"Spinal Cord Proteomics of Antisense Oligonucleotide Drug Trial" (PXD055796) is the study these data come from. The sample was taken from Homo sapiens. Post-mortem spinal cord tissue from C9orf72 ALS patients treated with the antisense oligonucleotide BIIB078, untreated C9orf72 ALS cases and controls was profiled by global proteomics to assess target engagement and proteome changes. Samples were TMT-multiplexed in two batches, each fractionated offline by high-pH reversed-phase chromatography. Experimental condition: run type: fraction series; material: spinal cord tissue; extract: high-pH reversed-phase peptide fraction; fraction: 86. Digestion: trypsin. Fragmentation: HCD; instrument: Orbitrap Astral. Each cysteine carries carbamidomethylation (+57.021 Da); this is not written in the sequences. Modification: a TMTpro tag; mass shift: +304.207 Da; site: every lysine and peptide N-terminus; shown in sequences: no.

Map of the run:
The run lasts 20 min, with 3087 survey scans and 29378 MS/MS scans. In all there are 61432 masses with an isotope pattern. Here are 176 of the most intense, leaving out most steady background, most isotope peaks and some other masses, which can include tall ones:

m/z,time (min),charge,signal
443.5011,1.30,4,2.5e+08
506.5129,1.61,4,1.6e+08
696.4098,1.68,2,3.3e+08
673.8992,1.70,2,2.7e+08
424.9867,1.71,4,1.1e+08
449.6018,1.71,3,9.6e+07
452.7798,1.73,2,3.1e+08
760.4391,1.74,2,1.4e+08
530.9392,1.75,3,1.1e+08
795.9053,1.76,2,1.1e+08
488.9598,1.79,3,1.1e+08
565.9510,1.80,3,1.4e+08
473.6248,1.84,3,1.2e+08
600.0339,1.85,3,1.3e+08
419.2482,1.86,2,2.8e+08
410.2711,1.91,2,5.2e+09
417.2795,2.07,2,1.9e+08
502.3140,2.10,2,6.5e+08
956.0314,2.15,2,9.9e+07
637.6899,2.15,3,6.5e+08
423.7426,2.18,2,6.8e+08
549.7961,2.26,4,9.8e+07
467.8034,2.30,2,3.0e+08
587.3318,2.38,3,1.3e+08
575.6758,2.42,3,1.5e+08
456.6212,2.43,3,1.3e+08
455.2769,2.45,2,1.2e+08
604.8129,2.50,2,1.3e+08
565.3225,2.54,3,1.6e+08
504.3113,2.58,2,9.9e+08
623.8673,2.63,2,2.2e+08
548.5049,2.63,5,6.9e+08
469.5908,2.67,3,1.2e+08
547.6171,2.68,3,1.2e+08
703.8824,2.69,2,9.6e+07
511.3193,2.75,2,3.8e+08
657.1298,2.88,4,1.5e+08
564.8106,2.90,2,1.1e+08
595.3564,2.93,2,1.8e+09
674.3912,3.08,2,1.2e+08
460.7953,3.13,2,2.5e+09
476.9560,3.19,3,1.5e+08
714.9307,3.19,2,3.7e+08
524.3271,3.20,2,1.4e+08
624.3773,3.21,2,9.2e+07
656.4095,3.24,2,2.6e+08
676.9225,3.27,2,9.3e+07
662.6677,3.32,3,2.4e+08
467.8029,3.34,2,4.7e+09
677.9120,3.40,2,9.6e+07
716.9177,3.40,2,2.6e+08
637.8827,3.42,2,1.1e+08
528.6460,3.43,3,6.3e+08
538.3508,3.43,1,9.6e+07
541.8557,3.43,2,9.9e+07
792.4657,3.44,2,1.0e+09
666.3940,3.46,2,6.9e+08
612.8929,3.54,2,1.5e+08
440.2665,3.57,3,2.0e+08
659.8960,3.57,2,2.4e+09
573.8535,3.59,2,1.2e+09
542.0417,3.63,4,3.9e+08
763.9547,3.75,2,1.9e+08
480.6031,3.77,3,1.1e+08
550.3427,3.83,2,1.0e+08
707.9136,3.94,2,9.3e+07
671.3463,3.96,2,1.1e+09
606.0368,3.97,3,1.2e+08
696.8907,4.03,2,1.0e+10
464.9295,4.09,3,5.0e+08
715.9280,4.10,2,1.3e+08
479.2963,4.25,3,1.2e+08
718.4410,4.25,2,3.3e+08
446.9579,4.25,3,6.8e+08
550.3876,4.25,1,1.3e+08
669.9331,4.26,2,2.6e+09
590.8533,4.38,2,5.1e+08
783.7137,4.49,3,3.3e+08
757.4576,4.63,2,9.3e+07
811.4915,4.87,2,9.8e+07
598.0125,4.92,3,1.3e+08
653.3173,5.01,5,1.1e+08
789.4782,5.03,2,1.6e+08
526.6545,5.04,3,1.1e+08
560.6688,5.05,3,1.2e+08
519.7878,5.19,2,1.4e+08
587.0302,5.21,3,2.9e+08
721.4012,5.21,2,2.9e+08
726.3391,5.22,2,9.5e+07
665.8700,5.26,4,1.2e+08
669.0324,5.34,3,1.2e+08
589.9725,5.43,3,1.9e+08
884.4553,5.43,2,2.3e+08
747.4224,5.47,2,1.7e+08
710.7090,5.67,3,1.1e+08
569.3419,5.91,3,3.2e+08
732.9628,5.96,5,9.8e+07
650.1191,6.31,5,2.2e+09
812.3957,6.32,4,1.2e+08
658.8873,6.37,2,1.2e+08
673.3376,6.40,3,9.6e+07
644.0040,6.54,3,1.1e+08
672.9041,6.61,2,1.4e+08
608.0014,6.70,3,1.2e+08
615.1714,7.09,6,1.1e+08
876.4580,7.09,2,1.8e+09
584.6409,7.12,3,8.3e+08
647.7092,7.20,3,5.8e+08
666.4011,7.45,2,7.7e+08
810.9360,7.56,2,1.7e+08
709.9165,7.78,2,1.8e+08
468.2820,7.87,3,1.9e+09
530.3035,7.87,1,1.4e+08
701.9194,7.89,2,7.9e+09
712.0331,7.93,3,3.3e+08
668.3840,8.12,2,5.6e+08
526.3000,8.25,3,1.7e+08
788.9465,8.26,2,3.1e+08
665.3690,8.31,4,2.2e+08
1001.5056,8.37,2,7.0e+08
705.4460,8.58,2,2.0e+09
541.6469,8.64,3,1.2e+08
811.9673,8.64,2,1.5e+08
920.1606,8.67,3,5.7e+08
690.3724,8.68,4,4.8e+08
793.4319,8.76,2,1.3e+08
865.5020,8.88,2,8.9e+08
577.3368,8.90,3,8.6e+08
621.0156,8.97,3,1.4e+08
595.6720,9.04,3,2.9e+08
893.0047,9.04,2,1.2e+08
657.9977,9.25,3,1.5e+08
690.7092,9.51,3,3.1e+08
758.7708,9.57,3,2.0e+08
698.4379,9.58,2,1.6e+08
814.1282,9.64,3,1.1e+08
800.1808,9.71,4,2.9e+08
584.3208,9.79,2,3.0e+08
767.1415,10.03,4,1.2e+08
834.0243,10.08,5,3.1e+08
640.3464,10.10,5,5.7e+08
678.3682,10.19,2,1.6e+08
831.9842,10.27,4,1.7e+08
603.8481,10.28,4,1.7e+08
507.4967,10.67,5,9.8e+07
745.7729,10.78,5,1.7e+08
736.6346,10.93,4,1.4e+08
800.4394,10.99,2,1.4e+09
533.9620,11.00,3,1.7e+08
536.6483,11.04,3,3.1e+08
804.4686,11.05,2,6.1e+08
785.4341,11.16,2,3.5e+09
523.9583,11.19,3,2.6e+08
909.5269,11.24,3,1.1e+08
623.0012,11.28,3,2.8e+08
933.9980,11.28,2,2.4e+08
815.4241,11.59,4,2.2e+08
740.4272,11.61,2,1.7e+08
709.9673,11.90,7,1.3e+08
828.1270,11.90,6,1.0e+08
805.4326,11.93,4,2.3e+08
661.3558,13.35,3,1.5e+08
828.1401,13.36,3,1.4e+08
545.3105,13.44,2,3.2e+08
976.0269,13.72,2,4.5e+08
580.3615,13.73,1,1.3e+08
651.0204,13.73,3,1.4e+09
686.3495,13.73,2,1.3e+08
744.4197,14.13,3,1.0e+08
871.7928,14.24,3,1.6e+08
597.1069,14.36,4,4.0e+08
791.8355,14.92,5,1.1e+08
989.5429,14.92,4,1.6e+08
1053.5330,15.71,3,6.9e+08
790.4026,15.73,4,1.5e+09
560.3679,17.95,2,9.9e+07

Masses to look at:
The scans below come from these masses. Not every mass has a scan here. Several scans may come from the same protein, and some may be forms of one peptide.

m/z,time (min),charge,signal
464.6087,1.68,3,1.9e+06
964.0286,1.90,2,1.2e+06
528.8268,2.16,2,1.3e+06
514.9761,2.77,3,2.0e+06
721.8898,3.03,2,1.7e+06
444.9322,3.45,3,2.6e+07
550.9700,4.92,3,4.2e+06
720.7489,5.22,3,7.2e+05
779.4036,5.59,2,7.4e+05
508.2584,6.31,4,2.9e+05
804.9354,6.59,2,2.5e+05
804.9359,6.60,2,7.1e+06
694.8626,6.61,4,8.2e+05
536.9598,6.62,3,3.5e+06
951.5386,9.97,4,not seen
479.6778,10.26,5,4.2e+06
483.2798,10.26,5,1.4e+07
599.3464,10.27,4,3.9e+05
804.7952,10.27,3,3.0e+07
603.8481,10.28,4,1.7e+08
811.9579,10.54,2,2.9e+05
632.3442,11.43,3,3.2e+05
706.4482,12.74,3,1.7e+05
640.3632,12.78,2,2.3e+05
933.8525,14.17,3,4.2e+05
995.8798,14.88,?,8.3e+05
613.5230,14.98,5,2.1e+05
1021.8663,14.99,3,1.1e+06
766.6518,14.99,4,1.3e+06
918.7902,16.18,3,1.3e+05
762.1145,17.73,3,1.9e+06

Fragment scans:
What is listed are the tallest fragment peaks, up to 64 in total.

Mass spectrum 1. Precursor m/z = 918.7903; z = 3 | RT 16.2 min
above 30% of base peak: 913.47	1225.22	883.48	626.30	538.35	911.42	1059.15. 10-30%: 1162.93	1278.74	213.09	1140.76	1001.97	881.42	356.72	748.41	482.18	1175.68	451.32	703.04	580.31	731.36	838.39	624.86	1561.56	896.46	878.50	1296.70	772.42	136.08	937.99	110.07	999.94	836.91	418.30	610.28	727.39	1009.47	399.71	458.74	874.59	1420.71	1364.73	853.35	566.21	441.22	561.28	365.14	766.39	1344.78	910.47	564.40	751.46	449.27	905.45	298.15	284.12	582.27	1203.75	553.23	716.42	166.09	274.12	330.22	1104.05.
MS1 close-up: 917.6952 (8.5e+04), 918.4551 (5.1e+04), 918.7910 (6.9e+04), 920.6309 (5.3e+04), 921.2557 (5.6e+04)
Interpreted peaks: y1 451.32, y2 538.35, b2 449.27, b3 580.31, b4 766.39, b5 881.42, b6 1009.47
Putative peptide: GSMWDQLEDAAMETFSISK
Estimated probability: 90%
Source protein: MAP kinase-activating death domain protein (MADD, Q8WXG6)

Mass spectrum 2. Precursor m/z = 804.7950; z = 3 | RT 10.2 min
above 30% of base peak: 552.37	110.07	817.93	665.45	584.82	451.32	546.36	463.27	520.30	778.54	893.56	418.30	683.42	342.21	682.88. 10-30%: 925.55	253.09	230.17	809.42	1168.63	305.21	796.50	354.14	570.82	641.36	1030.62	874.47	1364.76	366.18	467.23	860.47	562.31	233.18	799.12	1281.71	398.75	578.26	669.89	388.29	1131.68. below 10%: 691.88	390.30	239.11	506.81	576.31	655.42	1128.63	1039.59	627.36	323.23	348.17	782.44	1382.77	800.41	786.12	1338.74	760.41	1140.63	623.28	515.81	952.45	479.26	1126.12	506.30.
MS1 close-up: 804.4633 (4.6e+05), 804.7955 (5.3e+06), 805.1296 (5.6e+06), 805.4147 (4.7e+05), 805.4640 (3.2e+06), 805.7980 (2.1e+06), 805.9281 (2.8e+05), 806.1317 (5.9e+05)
Interpreted peaks: y1 451.32, y2 552.37, y3 665.45, y4 778.54, y5 893.56, y6 1030.62, y6 2+ 515.81, b1 418.30, b2 546.36, b3 683.42, b3 2+ 342.21, b4 796.50, b4 2+ 398.75, b5 925.55, b5 2+ 463.27, b6 1039.59, b6 2+ 520.30, b7 1168.63, b7 2+ 584.82, b8 1281.71, b8 2+ 641.36, b9 1382.77, b9 2+ 691.88, b10 2+ 760.41, b11 2+ 817.93, b12 2+ 874.47, y6-H2O 2+ 506.81, b9-H2O 1364.76, b9-H2O 2+ 682.88, b11-NH3 2+ 809.42, a1 390.30, a3 655.42, a7 1140.63, parent-NH3 3+ 799.12, internal TH 239.11, internal HD 253.09, internal THD 354.14, internal HDI 366.18, internal LTHD 467.23, internal HDII 479.26, H immonium 110.07, intact tag 305.21
Putative peptide: LQHLENELTHDIITK
Estimated probability: 99%
Source protein: Alpha-1-antitrypsin (SERPINA1, P01009)

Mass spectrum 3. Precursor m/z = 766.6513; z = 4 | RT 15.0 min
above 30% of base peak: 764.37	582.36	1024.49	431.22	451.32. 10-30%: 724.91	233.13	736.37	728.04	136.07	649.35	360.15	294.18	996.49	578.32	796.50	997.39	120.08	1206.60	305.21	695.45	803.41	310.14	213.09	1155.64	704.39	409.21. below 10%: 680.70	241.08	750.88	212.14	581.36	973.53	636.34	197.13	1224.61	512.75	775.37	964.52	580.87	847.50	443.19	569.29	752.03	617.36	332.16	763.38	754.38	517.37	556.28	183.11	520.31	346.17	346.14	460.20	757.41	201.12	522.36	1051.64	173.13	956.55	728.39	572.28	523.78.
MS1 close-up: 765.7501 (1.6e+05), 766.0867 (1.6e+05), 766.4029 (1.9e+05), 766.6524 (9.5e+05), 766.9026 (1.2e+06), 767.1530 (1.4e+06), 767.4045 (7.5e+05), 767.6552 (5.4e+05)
Interpreted peaks: y1 451.32, y2 582.36, y3 695.45, y4 796.50, y7 1155.64, y7 2+ 578.32, y10 2+ 724.91, b2 520.31, b3 649.35, b4 764.37, b6 1024.49, b8 1224.61, b8-H2O 1206.60, a6 996.49, internal LS-CO 173.13, internal LS-H2O 183.11, internal PV 197.13, internal LS 201.12, internal DP 213.09, internal PPV 294.18, internal DPP 310.14, internal PDF 360.15, internal DPPV 409.21, internal PVPDF 556.28, F immonium 120.08, Y immonium 136.07, intact tag 305.21
Putative peptide: SQEDPYLSIYDPPVPDFTIMK
Estimated probability: 99%
Source protein: Mannose-6-phosphate isomerase (MPI, P34949)

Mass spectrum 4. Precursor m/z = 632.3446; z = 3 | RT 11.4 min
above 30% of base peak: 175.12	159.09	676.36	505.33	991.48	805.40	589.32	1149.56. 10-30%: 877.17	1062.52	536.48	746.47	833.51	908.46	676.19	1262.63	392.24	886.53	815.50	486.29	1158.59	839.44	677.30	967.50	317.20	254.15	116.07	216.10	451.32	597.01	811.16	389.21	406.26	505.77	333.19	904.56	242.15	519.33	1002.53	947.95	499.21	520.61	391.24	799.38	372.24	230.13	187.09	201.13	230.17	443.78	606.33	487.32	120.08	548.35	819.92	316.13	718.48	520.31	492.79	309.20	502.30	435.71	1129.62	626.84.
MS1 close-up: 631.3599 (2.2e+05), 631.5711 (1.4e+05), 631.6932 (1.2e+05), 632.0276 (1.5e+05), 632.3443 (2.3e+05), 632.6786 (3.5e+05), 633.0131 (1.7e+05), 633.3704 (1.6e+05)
Interpreted peaks: y1 175.12, y3 389.21, y4 502.30, y5 589.32, y6 676.36, y7 805.40, y8 991.48, y9 1062.52, y10 1149.56, y11 1262.63, b1 392.24, b2 505.33, b4 746.47, b5 833.51, b2-H2O 487.32, b5-H2O 815.50, b6-H2O 886.53, a4 718.48, internal LQ 242.15, internal WE 316.13, W immonium 159.09
Putative peptide: SLQLSAWESSIVDR
Estimated probability: 99%
Source protein: MAP7 domain-containing protein 1 (MAP7D1, Q3KQU3)

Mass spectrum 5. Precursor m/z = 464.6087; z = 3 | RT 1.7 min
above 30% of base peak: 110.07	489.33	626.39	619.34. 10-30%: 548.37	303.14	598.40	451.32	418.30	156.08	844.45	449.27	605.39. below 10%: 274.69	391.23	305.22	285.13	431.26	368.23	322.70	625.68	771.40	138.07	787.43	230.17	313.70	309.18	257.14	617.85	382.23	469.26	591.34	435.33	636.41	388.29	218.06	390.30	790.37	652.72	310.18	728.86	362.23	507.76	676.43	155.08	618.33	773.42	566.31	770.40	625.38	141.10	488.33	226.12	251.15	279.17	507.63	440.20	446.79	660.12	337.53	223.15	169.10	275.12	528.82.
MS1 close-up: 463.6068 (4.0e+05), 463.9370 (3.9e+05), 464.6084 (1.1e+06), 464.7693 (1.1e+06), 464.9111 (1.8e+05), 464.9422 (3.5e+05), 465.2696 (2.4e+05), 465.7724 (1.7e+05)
Interpreted peaks: y1 451.32, y2 548.37, y2 2+ 274.69, y3 605.39, y4 676.43, b1 362.23, b2 449.27, b4 619.34, b6 787.43, b7 844.45, b2-H2O 431.26, a4 591.34, internal GPA 226.12, intact tag 305.22
Putative peptide: GSP(+15.99)GPAGPK
Estimated probability: 75%
Alternative assignments: anything else (prob. 25%)
Source protein: Collagen alpha-1(I) chain (COL1A1, P02452), if the peptide is right

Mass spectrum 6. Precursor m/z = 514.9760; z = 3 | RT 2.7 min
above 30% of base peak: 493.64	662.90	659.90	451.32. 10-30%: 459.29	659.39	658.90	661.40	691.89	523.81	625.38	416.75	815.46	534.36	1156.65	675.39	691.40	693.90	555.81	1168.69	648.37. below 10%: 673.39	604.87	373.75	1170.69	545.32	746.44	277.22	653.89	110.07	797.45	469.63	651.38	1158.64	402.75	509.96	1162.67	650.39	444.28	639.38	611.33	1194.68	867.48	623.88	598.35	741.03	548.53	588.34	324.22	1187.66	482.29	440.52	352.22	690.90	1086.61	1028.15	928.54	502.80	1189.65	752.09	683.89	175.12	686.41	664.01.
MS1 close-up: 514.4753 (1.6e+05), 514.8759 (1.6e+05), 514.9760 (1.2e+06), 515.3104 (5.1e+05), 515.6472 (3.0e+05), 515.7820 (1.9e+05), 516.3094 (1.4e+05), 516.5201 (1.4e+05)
Interpreted peaks: y1 451.32, y2 598.35, b3 2+ 352.22, b4 2+ 416.75, y2-CH4SO 534.36, b3-NH3 686.41, b4-NH3 815.46, b5-NH3 928.54, parent-CH4SO 3+ 493.64
Putative peptide: RLEEIM(+15.99)K
Estimated probability: 45%
Alternative assignments: RIEEIM(+15.99)K (prob. 10%); RLEELM(+15.99)K (prob. 10%); anything else (prob. 35%)
Mass alone cannot separate the I and L versions.
Source protein: MAP7 domain-containing protein 1 (MAP7D1, Q3KQU3) (or a close relative), if the peptide is right

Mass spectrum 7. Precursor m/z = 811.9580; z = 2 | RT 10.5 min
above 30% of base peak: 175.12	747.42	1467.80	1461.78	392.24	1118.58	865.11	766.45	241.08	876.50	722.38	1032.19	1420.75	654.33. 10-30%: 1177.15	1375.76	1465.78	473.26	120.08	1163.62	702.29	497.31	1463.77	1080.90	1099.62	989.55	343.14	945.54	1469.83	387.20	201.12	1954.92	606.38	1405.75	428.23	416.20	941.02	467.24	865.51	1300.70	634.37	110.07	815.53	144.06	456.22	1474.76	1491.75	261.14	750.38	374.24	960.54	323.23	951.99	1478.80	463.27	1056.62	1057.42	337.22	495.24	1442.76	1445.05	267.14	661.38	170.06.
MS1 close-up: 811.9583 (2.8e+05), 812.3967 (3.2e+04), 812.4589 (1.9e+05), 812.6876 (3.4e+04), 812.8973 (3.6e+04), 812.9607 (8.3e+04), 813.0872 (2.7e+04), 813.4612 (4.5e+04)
Interpreted peaks: y1 175.12, y6 747.42, y8 989.55, y9 1118.58, b1 392.24, b3 634.37, b5 876.50, a3 606.38
Putative peptide: SIELECLSIVR
Estimated probability: 99%
Source protein: E3 ubiquitin-protein ligase PDZRN3 (PDZRN3, Q9UPQ7)

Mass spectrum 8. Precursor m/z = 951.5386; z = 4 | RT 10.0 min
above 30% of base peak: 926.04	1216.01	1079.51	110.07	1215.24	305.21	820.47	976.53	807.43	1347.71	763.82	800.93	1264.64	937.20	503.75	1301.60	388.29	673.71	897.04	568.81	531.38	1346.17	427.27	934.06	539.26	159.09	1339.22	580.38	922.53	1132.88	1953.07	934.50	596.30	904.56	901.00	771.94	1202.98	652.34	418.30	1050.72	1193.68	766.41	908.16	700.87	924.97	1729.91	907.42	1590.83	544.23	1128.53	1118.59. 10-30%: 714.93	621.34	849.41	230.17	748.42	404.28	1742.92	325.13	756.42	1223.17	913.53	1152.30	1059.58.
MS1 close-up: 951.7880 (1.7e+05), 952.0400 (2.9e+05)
Interpreted peaks: y5 922.53, y7 2+ 568.81, y11 2+ 800.93, y15 1953.07, b4 748.42, b7 1079.51, b11 2+ 926.04, y9-NH3 1347.71, H immonium 110.07, intact tag 305.21
Putative peptide: SQVETDDLILKPGVVHVIDVDRGEEK
Estimated probability: 60%
Alternative assignments: anything else (prob. 40%)
Source protein: Aquaporin-4 (AQP4, P55087), if the peptide is right

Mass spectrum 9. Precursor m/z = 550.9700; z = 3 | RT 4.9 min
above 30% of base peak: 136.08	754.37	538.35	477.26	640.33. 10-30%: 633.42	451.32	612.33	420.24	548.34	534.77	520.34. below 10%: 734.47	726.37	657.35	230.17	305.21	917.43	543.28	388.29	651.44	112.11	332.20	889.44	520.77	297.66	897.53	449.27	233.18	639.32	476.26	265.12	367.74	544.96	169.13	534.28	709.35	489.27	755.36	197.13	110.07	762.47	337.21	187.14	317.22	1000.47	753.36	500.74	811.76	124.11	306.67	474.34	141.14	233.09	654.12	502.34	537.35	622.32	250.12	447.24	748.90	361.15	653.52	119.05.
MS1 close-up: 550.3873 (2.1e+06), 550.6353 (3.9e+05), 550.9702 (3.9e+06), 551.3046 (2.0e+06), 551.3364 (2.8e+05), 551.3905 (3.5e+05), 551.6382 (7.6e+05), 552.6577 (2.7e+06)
Interpreted peaks: y1 451.32, y2 538.35, y3 651.44, y4 734.47, y4 2+ 367.74, y5 897.53, y5 2+ 449.27, b1 420.24, b2 477.26, b3 640.33, b4 754.37, b5 917.43, b6 1000.47, y2-H2O 520.34, y3-H2O 633.42, y3-H2O 2+ 317.22, b3-H2O 622.32, a3 612.33, a4 726.37, a5 889.44, parent-H2O 3+ 544.96, internal T(-18.01)L-CO 169.13, internal T(-18.01)L 197.13, internal NYT(-18.01) 361.15, Y immonium 136.08, intact tag 305.21
Putative peptide: DGYNYT(-18.01)LSK
Estimated probability: 90%
Source protein: Protein S100-A11 (S100A11, P31949)

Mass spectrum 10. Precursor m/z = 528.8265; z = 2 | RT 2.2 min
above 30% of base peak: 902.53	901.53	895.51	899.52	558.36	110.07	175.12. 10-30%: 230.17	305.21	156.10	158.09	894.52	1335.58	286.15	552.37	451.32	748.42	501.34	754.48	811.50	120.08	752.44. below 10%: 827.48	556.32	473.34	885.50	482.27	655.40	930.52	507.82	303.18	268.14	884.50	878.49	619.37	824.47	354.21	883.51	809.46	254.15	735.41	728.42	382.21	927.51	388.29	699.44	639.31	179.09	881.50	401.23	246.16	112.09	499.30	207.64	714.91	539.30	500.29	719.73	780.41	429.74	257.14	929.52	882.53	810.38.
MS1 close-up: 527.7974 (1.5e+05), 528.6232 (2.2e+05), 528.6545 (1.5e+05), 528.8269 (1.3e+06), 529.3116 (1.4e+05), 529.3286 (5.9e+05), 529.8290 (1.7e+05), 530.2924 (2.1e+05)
Interpreted peaks: y1 175.12, y2 246.16, y3 303.18, y5 499.30, y6 556.32, b2 501.34, b3 558.36, b4 655.40, b5 754.48, b6 811.50, b7 882.53, y1-NH3 158.09, y3-NH3 286.15, y5-NH3 482.27, y6-NH3 539.30, a2 473.34, internal VGP 254.15, R-NH3 immonium 112.09, intact tag 305.21
Putative peptide: PVGPVGAR
Estimated probability: 99%
Source protein: Collagen alpha-1(I) chain (COL1A1, P02452)

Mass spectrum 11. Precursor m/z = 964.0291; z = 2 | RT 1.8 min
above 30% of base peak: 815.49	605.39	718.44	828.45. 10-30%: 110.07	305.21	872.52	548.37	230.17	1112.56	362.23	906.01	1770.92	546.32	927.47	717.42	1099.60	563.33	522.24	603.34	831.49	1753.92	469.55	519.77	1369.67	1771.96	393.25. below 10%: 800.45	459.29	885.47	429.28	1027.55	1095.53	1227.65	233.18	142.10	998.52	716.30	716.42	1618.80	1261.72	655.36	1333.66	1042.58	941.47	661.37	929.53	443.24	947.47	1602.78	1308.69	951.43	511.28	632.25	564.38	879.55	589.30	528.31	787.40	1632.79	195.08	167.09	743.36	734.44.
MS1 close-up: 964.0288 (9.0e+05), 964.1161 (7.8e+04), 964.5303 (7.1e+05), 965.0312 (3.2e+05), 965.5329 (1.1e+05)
Interpreted peaks: y2 548.37, y3 605.39, y4 718.44, y5 815.49, y6 872.52, y7 929.53, y8 1042.58, y9 1099.60, y10 1227.65, b1 362.23, b2 459.29, b3 546.32, b4 603.34, b6 828.45, b7 885.47, b8 998.52, b10 1112.56, b3-H2O 528.31, b10-NH3 1095.53, a6 800.45, intact tag 305.21
Putative peptide: GPSGPQGP(+15.99)GGPP(+15.99)GPK
Estimated probability: 75%
Alternative assignments: anything else (prob. 25%)
Source protein: Collagen alpha-1(I) chain (COL1A1, P02452), if the peptide is right

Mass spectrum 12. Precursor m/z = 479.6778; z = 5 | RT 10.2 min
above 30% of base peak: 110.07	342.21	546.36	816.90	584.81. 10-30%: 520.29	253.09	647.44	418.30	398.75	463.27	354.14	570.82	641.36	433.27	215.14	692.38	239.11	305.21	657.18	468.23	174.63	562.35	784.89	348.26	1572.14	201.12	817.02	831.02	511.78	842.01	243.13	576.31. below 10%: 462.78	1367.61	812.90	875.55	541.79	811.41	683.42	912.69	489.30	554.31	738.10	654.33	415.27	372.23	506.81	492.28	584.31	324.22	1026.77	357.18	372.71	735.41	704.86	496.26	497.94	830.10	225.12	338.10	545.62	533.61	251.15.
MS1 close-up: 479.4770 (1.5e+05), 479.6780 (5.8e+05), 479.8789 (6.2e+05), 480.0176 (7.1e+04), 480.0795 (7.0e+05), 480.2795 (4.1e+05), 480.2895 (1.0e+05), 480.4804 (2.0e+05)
Against scan 2, this peptide measures about 18.01 Da lighter. The peaks in common include that scan's b2, b3, b3 2+, b4 2+, b5 2+, b6 2+, b7 2+ and b8 2+. Moved by the same mass, divided by the ion's charge: scan 2's y3 to 647.44, y5 to 875.55, y6 2+ to 506.81.
Interpreted peaks: y3 647.44, y3 2+ 324.22, y5 875.55, y6 2+ 506.81, y10 2+ 735.41, b1 418.30, b2 546.36, b3 683.42, b3 2+ 342.21, b4 2+ 398.75, b5 2+ 463.27, b6 2+ 520.29, b7 2+ 584.81, b8 2+ 641.36, b11 3+ 545.62, b6-NH3 2+ 511.78, b7-NH3 2+ 576.31, internal LT 215.14, internal LE-H2O 225.12, internal TH 239.11, internal LE 243.13, internal HL 251.15, internal HD 253.09, internal THD 354.14, H immonium 110.07, intact tag 305.21
Putative peptide: LQHLENELTHDIIT(-18.01)K
Estimated probability: 85%
Alternative assignments: anything else (prob. 15%)
Source protein: Alpha-1-antitrypsin (SERPINA1, P01009)

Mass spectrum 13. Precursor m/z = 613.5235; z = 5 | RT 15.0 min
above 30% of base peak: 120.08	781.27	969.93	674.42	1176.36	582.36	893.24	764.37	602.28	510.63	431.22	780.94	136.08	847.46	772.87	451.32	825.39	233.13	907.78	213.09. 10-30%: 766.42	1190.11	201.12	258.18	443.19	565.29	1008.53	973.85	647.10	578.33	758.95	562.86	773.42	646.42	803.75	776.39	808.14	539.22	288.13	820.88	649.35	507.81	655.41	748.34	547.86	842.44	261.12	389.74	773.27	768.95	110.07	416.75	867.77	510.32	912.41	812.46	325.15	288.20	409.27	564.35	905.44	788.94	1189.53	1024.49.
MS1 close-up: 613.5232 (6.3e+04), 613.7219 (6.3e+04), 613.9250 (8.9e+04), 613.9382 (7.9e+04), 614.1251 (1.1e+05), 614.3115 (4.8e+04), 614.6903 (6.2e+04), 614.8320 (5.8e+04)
Same neutral mass as scan 3, in a different charge state and at about the same time. Recurring here: scan 3's b3, b4, b6, y1, y2 and y7 2+.
Interpreted peaks: y1 451.32, y2 582.36, y7 2+ 578.33, b3 649.35, b4 764.37, b6 1024.49, y2-H2O 564.35, y4-H2O 2+ 389.74, y11-H2O 2+ 773.42, F immonium 120.08, Y immonium 136.08
Putative peptide: SQEDPYLSIYDPPVPDFTIMK
Estimated probability: 90%
Source protein: Mannose-6-phosphate isomerase (MPI, P34949)

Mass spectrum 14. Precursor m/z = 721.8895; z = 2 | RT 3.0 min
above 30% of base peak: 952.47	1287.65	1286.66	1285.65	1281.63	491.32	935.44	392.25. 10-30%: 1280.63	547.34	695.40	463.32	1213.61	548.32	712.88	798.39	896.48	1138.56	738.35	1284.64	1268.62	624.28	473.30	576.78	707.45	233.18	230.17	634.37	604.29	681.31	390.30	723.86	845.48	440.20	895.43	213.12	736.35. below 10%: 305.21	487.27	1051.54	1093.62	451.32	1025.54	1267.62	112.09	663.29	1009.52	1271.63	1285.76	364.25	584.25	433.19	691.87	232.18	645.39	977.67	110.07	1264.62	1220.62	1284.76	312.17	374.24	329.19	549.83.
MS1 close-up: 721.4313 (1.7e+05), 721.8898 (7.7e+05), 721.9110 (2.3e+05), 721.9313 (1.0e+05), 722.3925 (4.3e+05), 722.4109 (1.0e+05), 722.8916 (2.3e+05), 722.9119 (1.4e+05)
Interpreted peaks: y3 329.19, y8 798.39, y10 952.47, y11 1051.54, b1 392.25, b2 491.32, b4 645.39, y3-NH3 312.17, y10-NH3 935.44, b2-H2O 473.30, a1 364.25, a2 463.32, parent-H2O 2+ 712.88, internal PGPMG 440.20, R-NH3 immonium 112.09, intact tag 305.21
Putative peptide: SVPGPMGPSGPR
Estimated probability: 60%
Alternative assignments: anything else (prob. 40%)
Source protein: Collagen alpha-1(I) chain (COL1A1, P02452), if the peptide is right

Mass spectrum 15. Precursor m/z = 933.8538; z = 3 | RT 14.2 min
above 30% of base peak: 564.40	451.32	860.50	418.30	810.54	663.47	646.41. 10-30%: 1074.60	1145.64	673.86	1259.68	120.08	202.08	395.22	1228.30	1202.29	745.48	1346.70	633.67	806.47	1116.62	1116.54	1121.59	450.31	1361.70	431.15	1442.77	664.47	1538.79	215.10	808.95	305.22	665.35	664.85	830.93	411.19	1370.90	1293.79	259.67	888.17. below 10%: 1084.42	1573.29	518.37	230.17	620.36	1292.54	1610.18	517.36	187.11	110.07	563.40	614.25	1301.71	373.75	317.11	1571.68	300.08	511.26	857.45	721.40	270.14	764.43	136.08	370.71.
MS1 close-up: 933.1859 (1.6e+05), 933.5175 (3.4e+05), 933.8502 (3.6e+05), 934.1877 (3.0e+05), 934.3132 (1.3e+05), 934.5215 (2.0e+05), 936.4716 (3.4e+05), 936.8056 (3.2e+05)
Interpreted peaks: y1 451.32, y2 564.40, y3 663.47, y4 810.54, b1 418.30, b2 517.36, b3 646.41, b4 745.48, b5 860.50, b7 1074.60, b8 1145.64, b9 1259.68, b10 1346.70, b11-NH3 1442.77, internal VD-CO 187.11, internal NS 202.08, internal VD 215.10, internal SND 317.11, internal NSND 431.15, F immonium 120.08, b2 iso1 518.37
Putative peptide: IVEVDVDANSLNSNDVFVLK with an M+1 precursor
Estimated probability: 99%
Source protein: Scinderin (SCIN, Q9Y6U3)

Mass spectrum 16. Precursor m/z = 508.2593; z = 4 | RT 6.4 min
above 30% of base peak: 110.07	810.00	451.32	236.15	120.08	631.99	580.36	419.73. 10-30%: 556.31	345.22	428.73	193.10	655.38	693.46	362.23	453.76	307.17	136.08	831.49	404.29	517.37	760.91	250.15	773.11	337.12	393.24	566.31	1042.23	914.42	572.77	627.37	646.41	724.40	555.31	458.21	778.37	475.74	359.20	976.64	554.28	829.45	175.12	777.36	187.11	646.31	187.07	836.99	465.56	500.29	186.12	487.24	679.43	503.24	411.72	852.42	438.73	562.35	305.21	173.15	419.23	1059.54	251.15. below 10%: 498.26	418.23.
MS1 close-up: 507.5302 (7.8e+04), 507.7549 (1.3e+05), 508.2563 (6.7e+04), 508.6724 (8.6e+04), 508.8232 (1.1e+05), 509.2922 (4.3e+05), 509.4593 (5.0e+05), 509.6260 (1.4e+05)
Interpreted peaks: y1 175.12, y3 345.22, y6 646.31, y7 777.36, y8 914.42, b1 362.23, b2 2+ 250.15, b3 2+ 307.17, b6 2+ 428.73, b6-H2O 2+ 419.73, H immonium 110.07, F immonium 120.08, intact tag 305.21
Putative peptide: GHNVGSLFHMADDLGR
Estimated probability: 99%
Source protein: Isoform 8 of Dystrophin (DMD, P11532-14) (or a close relative)

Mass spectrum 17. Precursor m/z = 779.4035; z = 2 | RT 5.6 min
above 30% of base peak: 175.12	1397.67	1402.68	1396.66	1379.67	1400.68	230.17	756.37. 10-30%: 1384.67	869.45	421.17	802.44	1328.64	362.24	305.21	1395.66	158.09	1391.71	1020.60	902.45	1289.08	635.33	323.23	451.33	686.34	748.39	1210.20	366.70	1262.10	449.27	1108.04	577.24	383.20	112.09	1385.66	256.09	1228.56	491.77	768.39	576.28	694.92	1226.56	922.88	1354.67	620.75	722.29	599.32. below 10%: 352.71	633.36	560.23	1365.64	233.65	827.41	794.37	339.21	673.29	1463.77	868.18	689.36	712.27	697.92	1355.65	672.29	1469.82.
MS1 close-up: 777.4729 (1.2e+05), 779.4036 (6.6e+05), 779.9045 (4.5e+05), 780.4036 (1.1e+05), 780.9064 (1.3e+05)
Interpreted peaks: y1 175.12, y5 576.28, y6 689.36, y7 802.44, b1 362.24, b2 449.27, b4 756.37, b5 869.45, y1-NH3 158.09, R-NH3 immonium 112.09, intact tag 305.21
Putative peptide: GSCFLINTADR
Estimated probability: 99%
Source protein: Retinoblastoma-binding protein 5 (RBBP5, Q15291)

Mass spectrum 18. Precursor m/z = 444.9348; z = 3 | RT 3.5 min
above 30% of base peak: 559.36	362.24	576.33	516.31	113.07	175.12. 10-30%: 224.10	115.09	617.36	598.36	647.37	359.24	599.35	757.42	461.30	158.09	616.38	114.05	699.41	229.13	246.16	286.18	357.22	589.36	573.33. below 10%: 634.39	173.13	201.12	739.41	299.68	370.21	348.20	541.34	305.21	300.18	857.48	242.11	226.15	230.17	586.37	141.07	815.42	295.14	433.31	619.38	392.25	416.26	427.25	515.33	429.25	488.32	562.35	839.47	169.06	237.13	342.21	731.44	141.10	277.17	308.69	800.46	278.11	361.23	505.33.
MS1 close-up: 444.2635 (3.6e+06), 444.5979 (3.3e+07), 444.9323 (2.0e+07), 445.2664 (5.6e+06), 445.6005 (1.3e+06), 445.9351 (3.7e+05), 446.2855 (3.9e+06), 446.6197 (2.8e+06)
Interpreted peaks: y1 175.12, y3 416.26, y4 515.33, y5 586.37, b1 392.25, b2 505.33, b3 562.35, b4 619.38, y1-NH3 158.09, b6-H2O 800.46, intact tag 305.21
Putative peptide: SLGGQAVQIR
Estimated probability: 90%
Source protein: Scinderin (SCIN, Q9Y6U3)

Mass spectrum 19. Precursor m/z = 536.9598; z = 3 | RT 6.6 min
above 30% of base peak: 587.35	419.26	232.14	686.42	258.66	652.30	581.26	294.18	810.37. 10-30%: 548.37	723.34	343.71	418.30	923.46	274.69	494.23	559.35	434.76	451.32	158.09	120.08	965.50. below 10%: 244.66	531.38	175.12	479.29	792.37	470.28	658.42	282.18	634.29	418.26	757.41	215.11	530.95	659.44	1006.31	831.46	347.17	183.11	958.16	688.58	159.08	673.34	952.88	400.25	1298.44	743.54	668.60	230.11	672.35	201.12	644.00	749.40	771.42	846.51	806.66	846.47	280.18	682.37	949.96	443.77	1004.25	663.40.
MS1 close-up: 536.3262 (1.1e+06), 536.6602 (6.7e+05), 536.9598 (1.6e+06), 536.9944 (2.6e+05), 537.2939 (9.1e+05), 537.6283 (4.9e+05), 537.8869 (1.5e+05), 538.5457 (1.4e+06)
Interpreted peaks: y1 175.12, y2 232.14, y3 347.17, y4 494.23, y5 581.26, y6 652.30, y7 723.34, y8 810.37, y9 923.46, b1 419.26, b3 587.35, b4 686.42, y1-NH3 158.09, y2-NH3 215.11, y6-H2O 634.29, y8-H2O 792.37, a3 559.35, a4 658.42, parent-H2O 3+ 530.95, internal SA 159.08, internal LS-H2O 183.11, internal LS 201.12, internal SAA 230.11, F immonium 120.08
Putative peptide: NPAVLSAASFDGR
Estimated probability: 99%
Source protein: Protein transport protein Sec31A (SEC31A, O94979)

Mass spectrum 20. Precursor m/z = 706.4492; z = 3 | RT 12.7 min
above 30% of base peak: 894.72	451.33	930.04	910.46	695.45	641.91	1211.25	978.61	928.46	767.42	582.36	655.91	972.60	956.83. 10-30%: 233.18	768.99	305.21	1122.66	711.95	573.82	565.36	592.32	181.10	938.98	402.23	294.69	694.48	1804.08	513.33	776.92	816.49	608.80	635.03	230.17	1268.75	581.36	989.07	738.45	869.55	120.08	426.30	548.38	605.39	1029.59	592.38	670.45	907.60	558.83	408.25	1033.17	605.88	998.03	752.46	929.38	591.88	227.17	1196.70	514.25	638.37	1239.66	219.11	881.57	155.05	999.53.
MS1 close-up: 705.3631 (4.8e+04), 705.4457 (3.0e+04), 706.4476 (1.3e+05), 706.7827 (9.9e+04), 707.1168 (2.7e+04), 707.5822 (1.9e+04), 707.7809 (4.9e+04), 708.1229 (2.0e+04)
Interpreted peaks: y1 451.33, y2 582.36, y3 695.45, y5 907.60, b5 2+ 605.88, b7 2+ 711.95, intact tag 305.21
Putative peptide: KLSSWVLLMK
Estimated probability: 90%
Source protein: Alpha-1-antitrypsin (SERPINA1, P01009)

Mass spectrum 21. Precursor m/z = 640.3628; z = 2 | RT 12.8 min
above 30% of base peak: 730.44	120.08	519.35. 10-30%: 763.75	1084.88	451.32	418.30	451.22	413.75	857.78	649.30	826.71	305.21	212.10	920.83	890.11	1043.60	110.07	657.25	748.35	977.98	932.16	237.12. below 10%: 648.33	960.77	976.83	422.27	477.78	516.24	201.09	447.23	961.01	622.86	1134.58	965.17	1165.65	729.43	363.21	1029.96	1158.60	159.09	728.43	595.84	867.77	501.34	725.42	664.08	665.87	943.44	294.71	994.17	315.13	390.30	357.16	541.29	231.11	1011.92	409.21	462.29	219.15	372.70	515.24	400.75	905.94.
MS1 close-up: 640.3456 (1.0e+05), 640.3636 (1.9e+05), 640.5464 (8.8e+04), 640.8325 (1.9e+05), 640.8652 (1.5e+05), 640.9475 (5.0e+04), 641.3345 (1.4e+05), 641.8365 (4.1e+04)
Interpreted peaks: y2 237.12, b1 418.30, b2 519.35, b4 730.44, b7 1043.60, b2-H2O 501.34, a1 390.30, F immonium 120.08, intact tag 305.21
Putative peptide: ITPNLAEFA
Estimated probability: 95%
Source protein: Alpha-1-antitrypsin (SERPINA1, P01009)

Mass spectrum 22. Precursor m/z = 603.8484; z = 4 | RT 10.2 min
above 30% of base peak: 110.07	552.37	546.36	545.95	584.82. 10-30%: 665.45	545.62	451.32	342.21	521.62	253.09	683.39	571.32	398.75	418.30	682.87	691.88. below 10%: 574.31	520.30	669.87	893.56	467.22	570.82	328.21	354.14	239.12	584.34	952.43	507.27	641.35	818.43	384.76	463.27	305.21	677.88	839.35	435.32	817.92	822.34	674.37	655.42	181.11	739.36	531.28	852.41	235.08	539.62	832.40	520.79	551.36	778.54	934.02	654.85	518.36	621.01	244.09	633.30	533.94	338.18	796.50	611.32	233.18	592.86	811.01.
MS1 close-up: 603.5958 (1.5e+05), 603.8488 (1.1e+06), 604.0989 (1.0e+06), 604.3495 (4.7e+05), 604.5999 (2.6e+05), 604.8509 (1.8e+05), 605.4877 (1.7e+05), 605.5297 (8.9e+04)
The same neutral mass as scan 2, in a different charge state and at about the same time. The peaks in common include scan 2's b8 2+, b9 2+, b11 2+, y1, y2, y3, y4 and y5.
Interpreted peaks: y1 451.32, y2 552.37, y3 665.45, y4 778.54, y5 893.56, y13 2+ 934.02, b1 418.30, b2 546.36, b3 2+ 342.21, b4 796.50, b4 2+ 398.75, b5 2+ 463.27, b6 2+ 520.30, b7 2+ 584.82, b8 2+ 641.35, b9 2+ 691.88, b10 3+ 507.27, b11 2+ 817.92, b11 3+ 545.62, b13 3+ 621.01, b9-H2O 2+ 682.87, a2 518.36, a3 655.42, internal TH 239.12, internal EN 244.09, internal HD 253.09, internal THD 354.14, internal LTHD 467.22, H immonium 110.07, intact tag 305.21, b11 3+ iso1 545.95
Putative peptide: LQHLENELTHDIITK
Estimated probability: 99%
Source protein: Alpha-1-antitrypsin (SERPINA1, P01009)

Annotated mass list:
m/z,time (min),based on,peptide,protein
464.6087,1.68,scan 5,GSP(+15.99)GPAGPK (uncertain),"COL1A1, if the peptide is right"
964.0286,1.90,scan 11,GPSGPQGP(+15.99)GGPP(+15.99)GPK (uncertain),"COL1A1, if the peptide is right"
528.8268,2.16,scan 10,PVGPVGAR,COL1A1
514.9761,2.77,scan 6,RLEEIM(+15.99)K (only a guess),"MAP7D1 (or a close relative), if the peptide is right"
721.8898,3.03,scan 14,SVPGPMGPSGPR (uncertain),"COL1A1, if the peptide is right"
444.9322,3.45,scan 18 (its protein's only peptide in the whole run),SLGGQAVQIR,SCIN (rests on one peptide)
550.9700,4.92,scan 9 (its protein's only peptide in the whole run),DGYNYT(-18.01)LSK,S100A11 (rests on one peptide)
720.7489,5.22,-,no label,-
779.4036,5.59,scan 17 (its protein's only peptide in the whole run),GSCFLINTADR,RBBP5 (rests on one peptide)
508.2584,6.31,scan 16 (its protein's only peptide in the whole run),GHNVGSLFHMADDLGR,DMD (or a close relative) (rests on one peptide)
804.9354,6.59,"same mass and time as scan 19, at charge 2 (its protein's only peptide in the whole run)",NPAVLSAASFDGR,SEC31A (rests on one peptide)
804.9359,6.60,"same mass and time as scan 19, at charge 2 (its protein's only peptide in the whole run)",NPAVLSAASFDGR,SEC31A (rests on one peptide)
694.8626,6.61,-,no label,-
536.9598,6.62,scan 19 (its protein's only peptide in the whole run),NPAVLSAASFDGR,SEC31A (rests on one peptide)
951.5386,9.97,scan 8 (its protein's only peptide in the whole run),SQVETDDLILKPGVVHVIDVDRGEEK (uncertain),"AQP4, if the peptide is right (rests on one peptide)"
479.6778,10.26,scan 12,LQHLENELTHDIIT(-18.01)K,SERPINA1
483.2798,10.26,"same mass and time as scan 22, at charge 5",LQHLENELTHDIITK,SERPINA1
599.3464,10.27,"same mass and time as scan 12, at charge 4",LQHLENELTHDIIT(-18.01)K,SERPINA1
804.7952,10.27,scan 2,LQHLENELTHDIITK,SERPINA1
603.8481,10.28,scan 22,LQHLENELTHDIITK,SERPINA1
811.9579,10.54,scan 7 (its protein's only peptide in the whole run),SIELECLSIVR,PDZRN3 (rests on one peptide)
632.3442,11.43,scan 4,SLQLSAWESSIVDR,MAP7D1
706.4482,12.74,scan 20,KLSSWVLLMK,SERPINA1
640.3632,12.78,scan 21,ITPNLAEFA,SERPINA1
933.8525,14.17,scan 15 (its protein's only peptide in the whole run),IVEVDVDANSLNSNDVFVLK with an M+1 precursor,SCIN (rests on one peptide)
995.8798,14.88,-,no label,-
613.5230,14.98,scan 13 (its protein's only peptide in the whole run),SQEDPYLSIYDPPVPDFTIMK,MPI (rests on one peptide)
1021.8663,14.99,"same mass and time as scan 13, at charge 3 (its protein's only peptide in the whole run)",SQEDPYLSIYDPPVPDFTIMK,MPI (rests on one peptide)
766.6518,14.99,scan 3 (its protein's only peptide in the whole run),SQEDPYLSIYDPPVPDFTIMK,MPI (rests on one peptide)
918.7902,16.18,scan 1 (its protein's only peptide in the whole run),GSMWDQLEDAAMETFSISK,MADD (rests on one peptide)
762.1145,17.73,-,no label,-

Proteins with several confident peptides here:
- Scans 2, 12, 20, 21 and 22: 3 peptides of Alpha-1-antitrypsin (SERPINA1, P01009). These scans cover residues 50-58, 258-267 and 284-298 of its 418 residues.
- Scans 15 and 18: 2 peptides of Scinderin (SCIN, Q9Y6U3). These scans cover residues 463-472 and 525-544 of its 715 residues.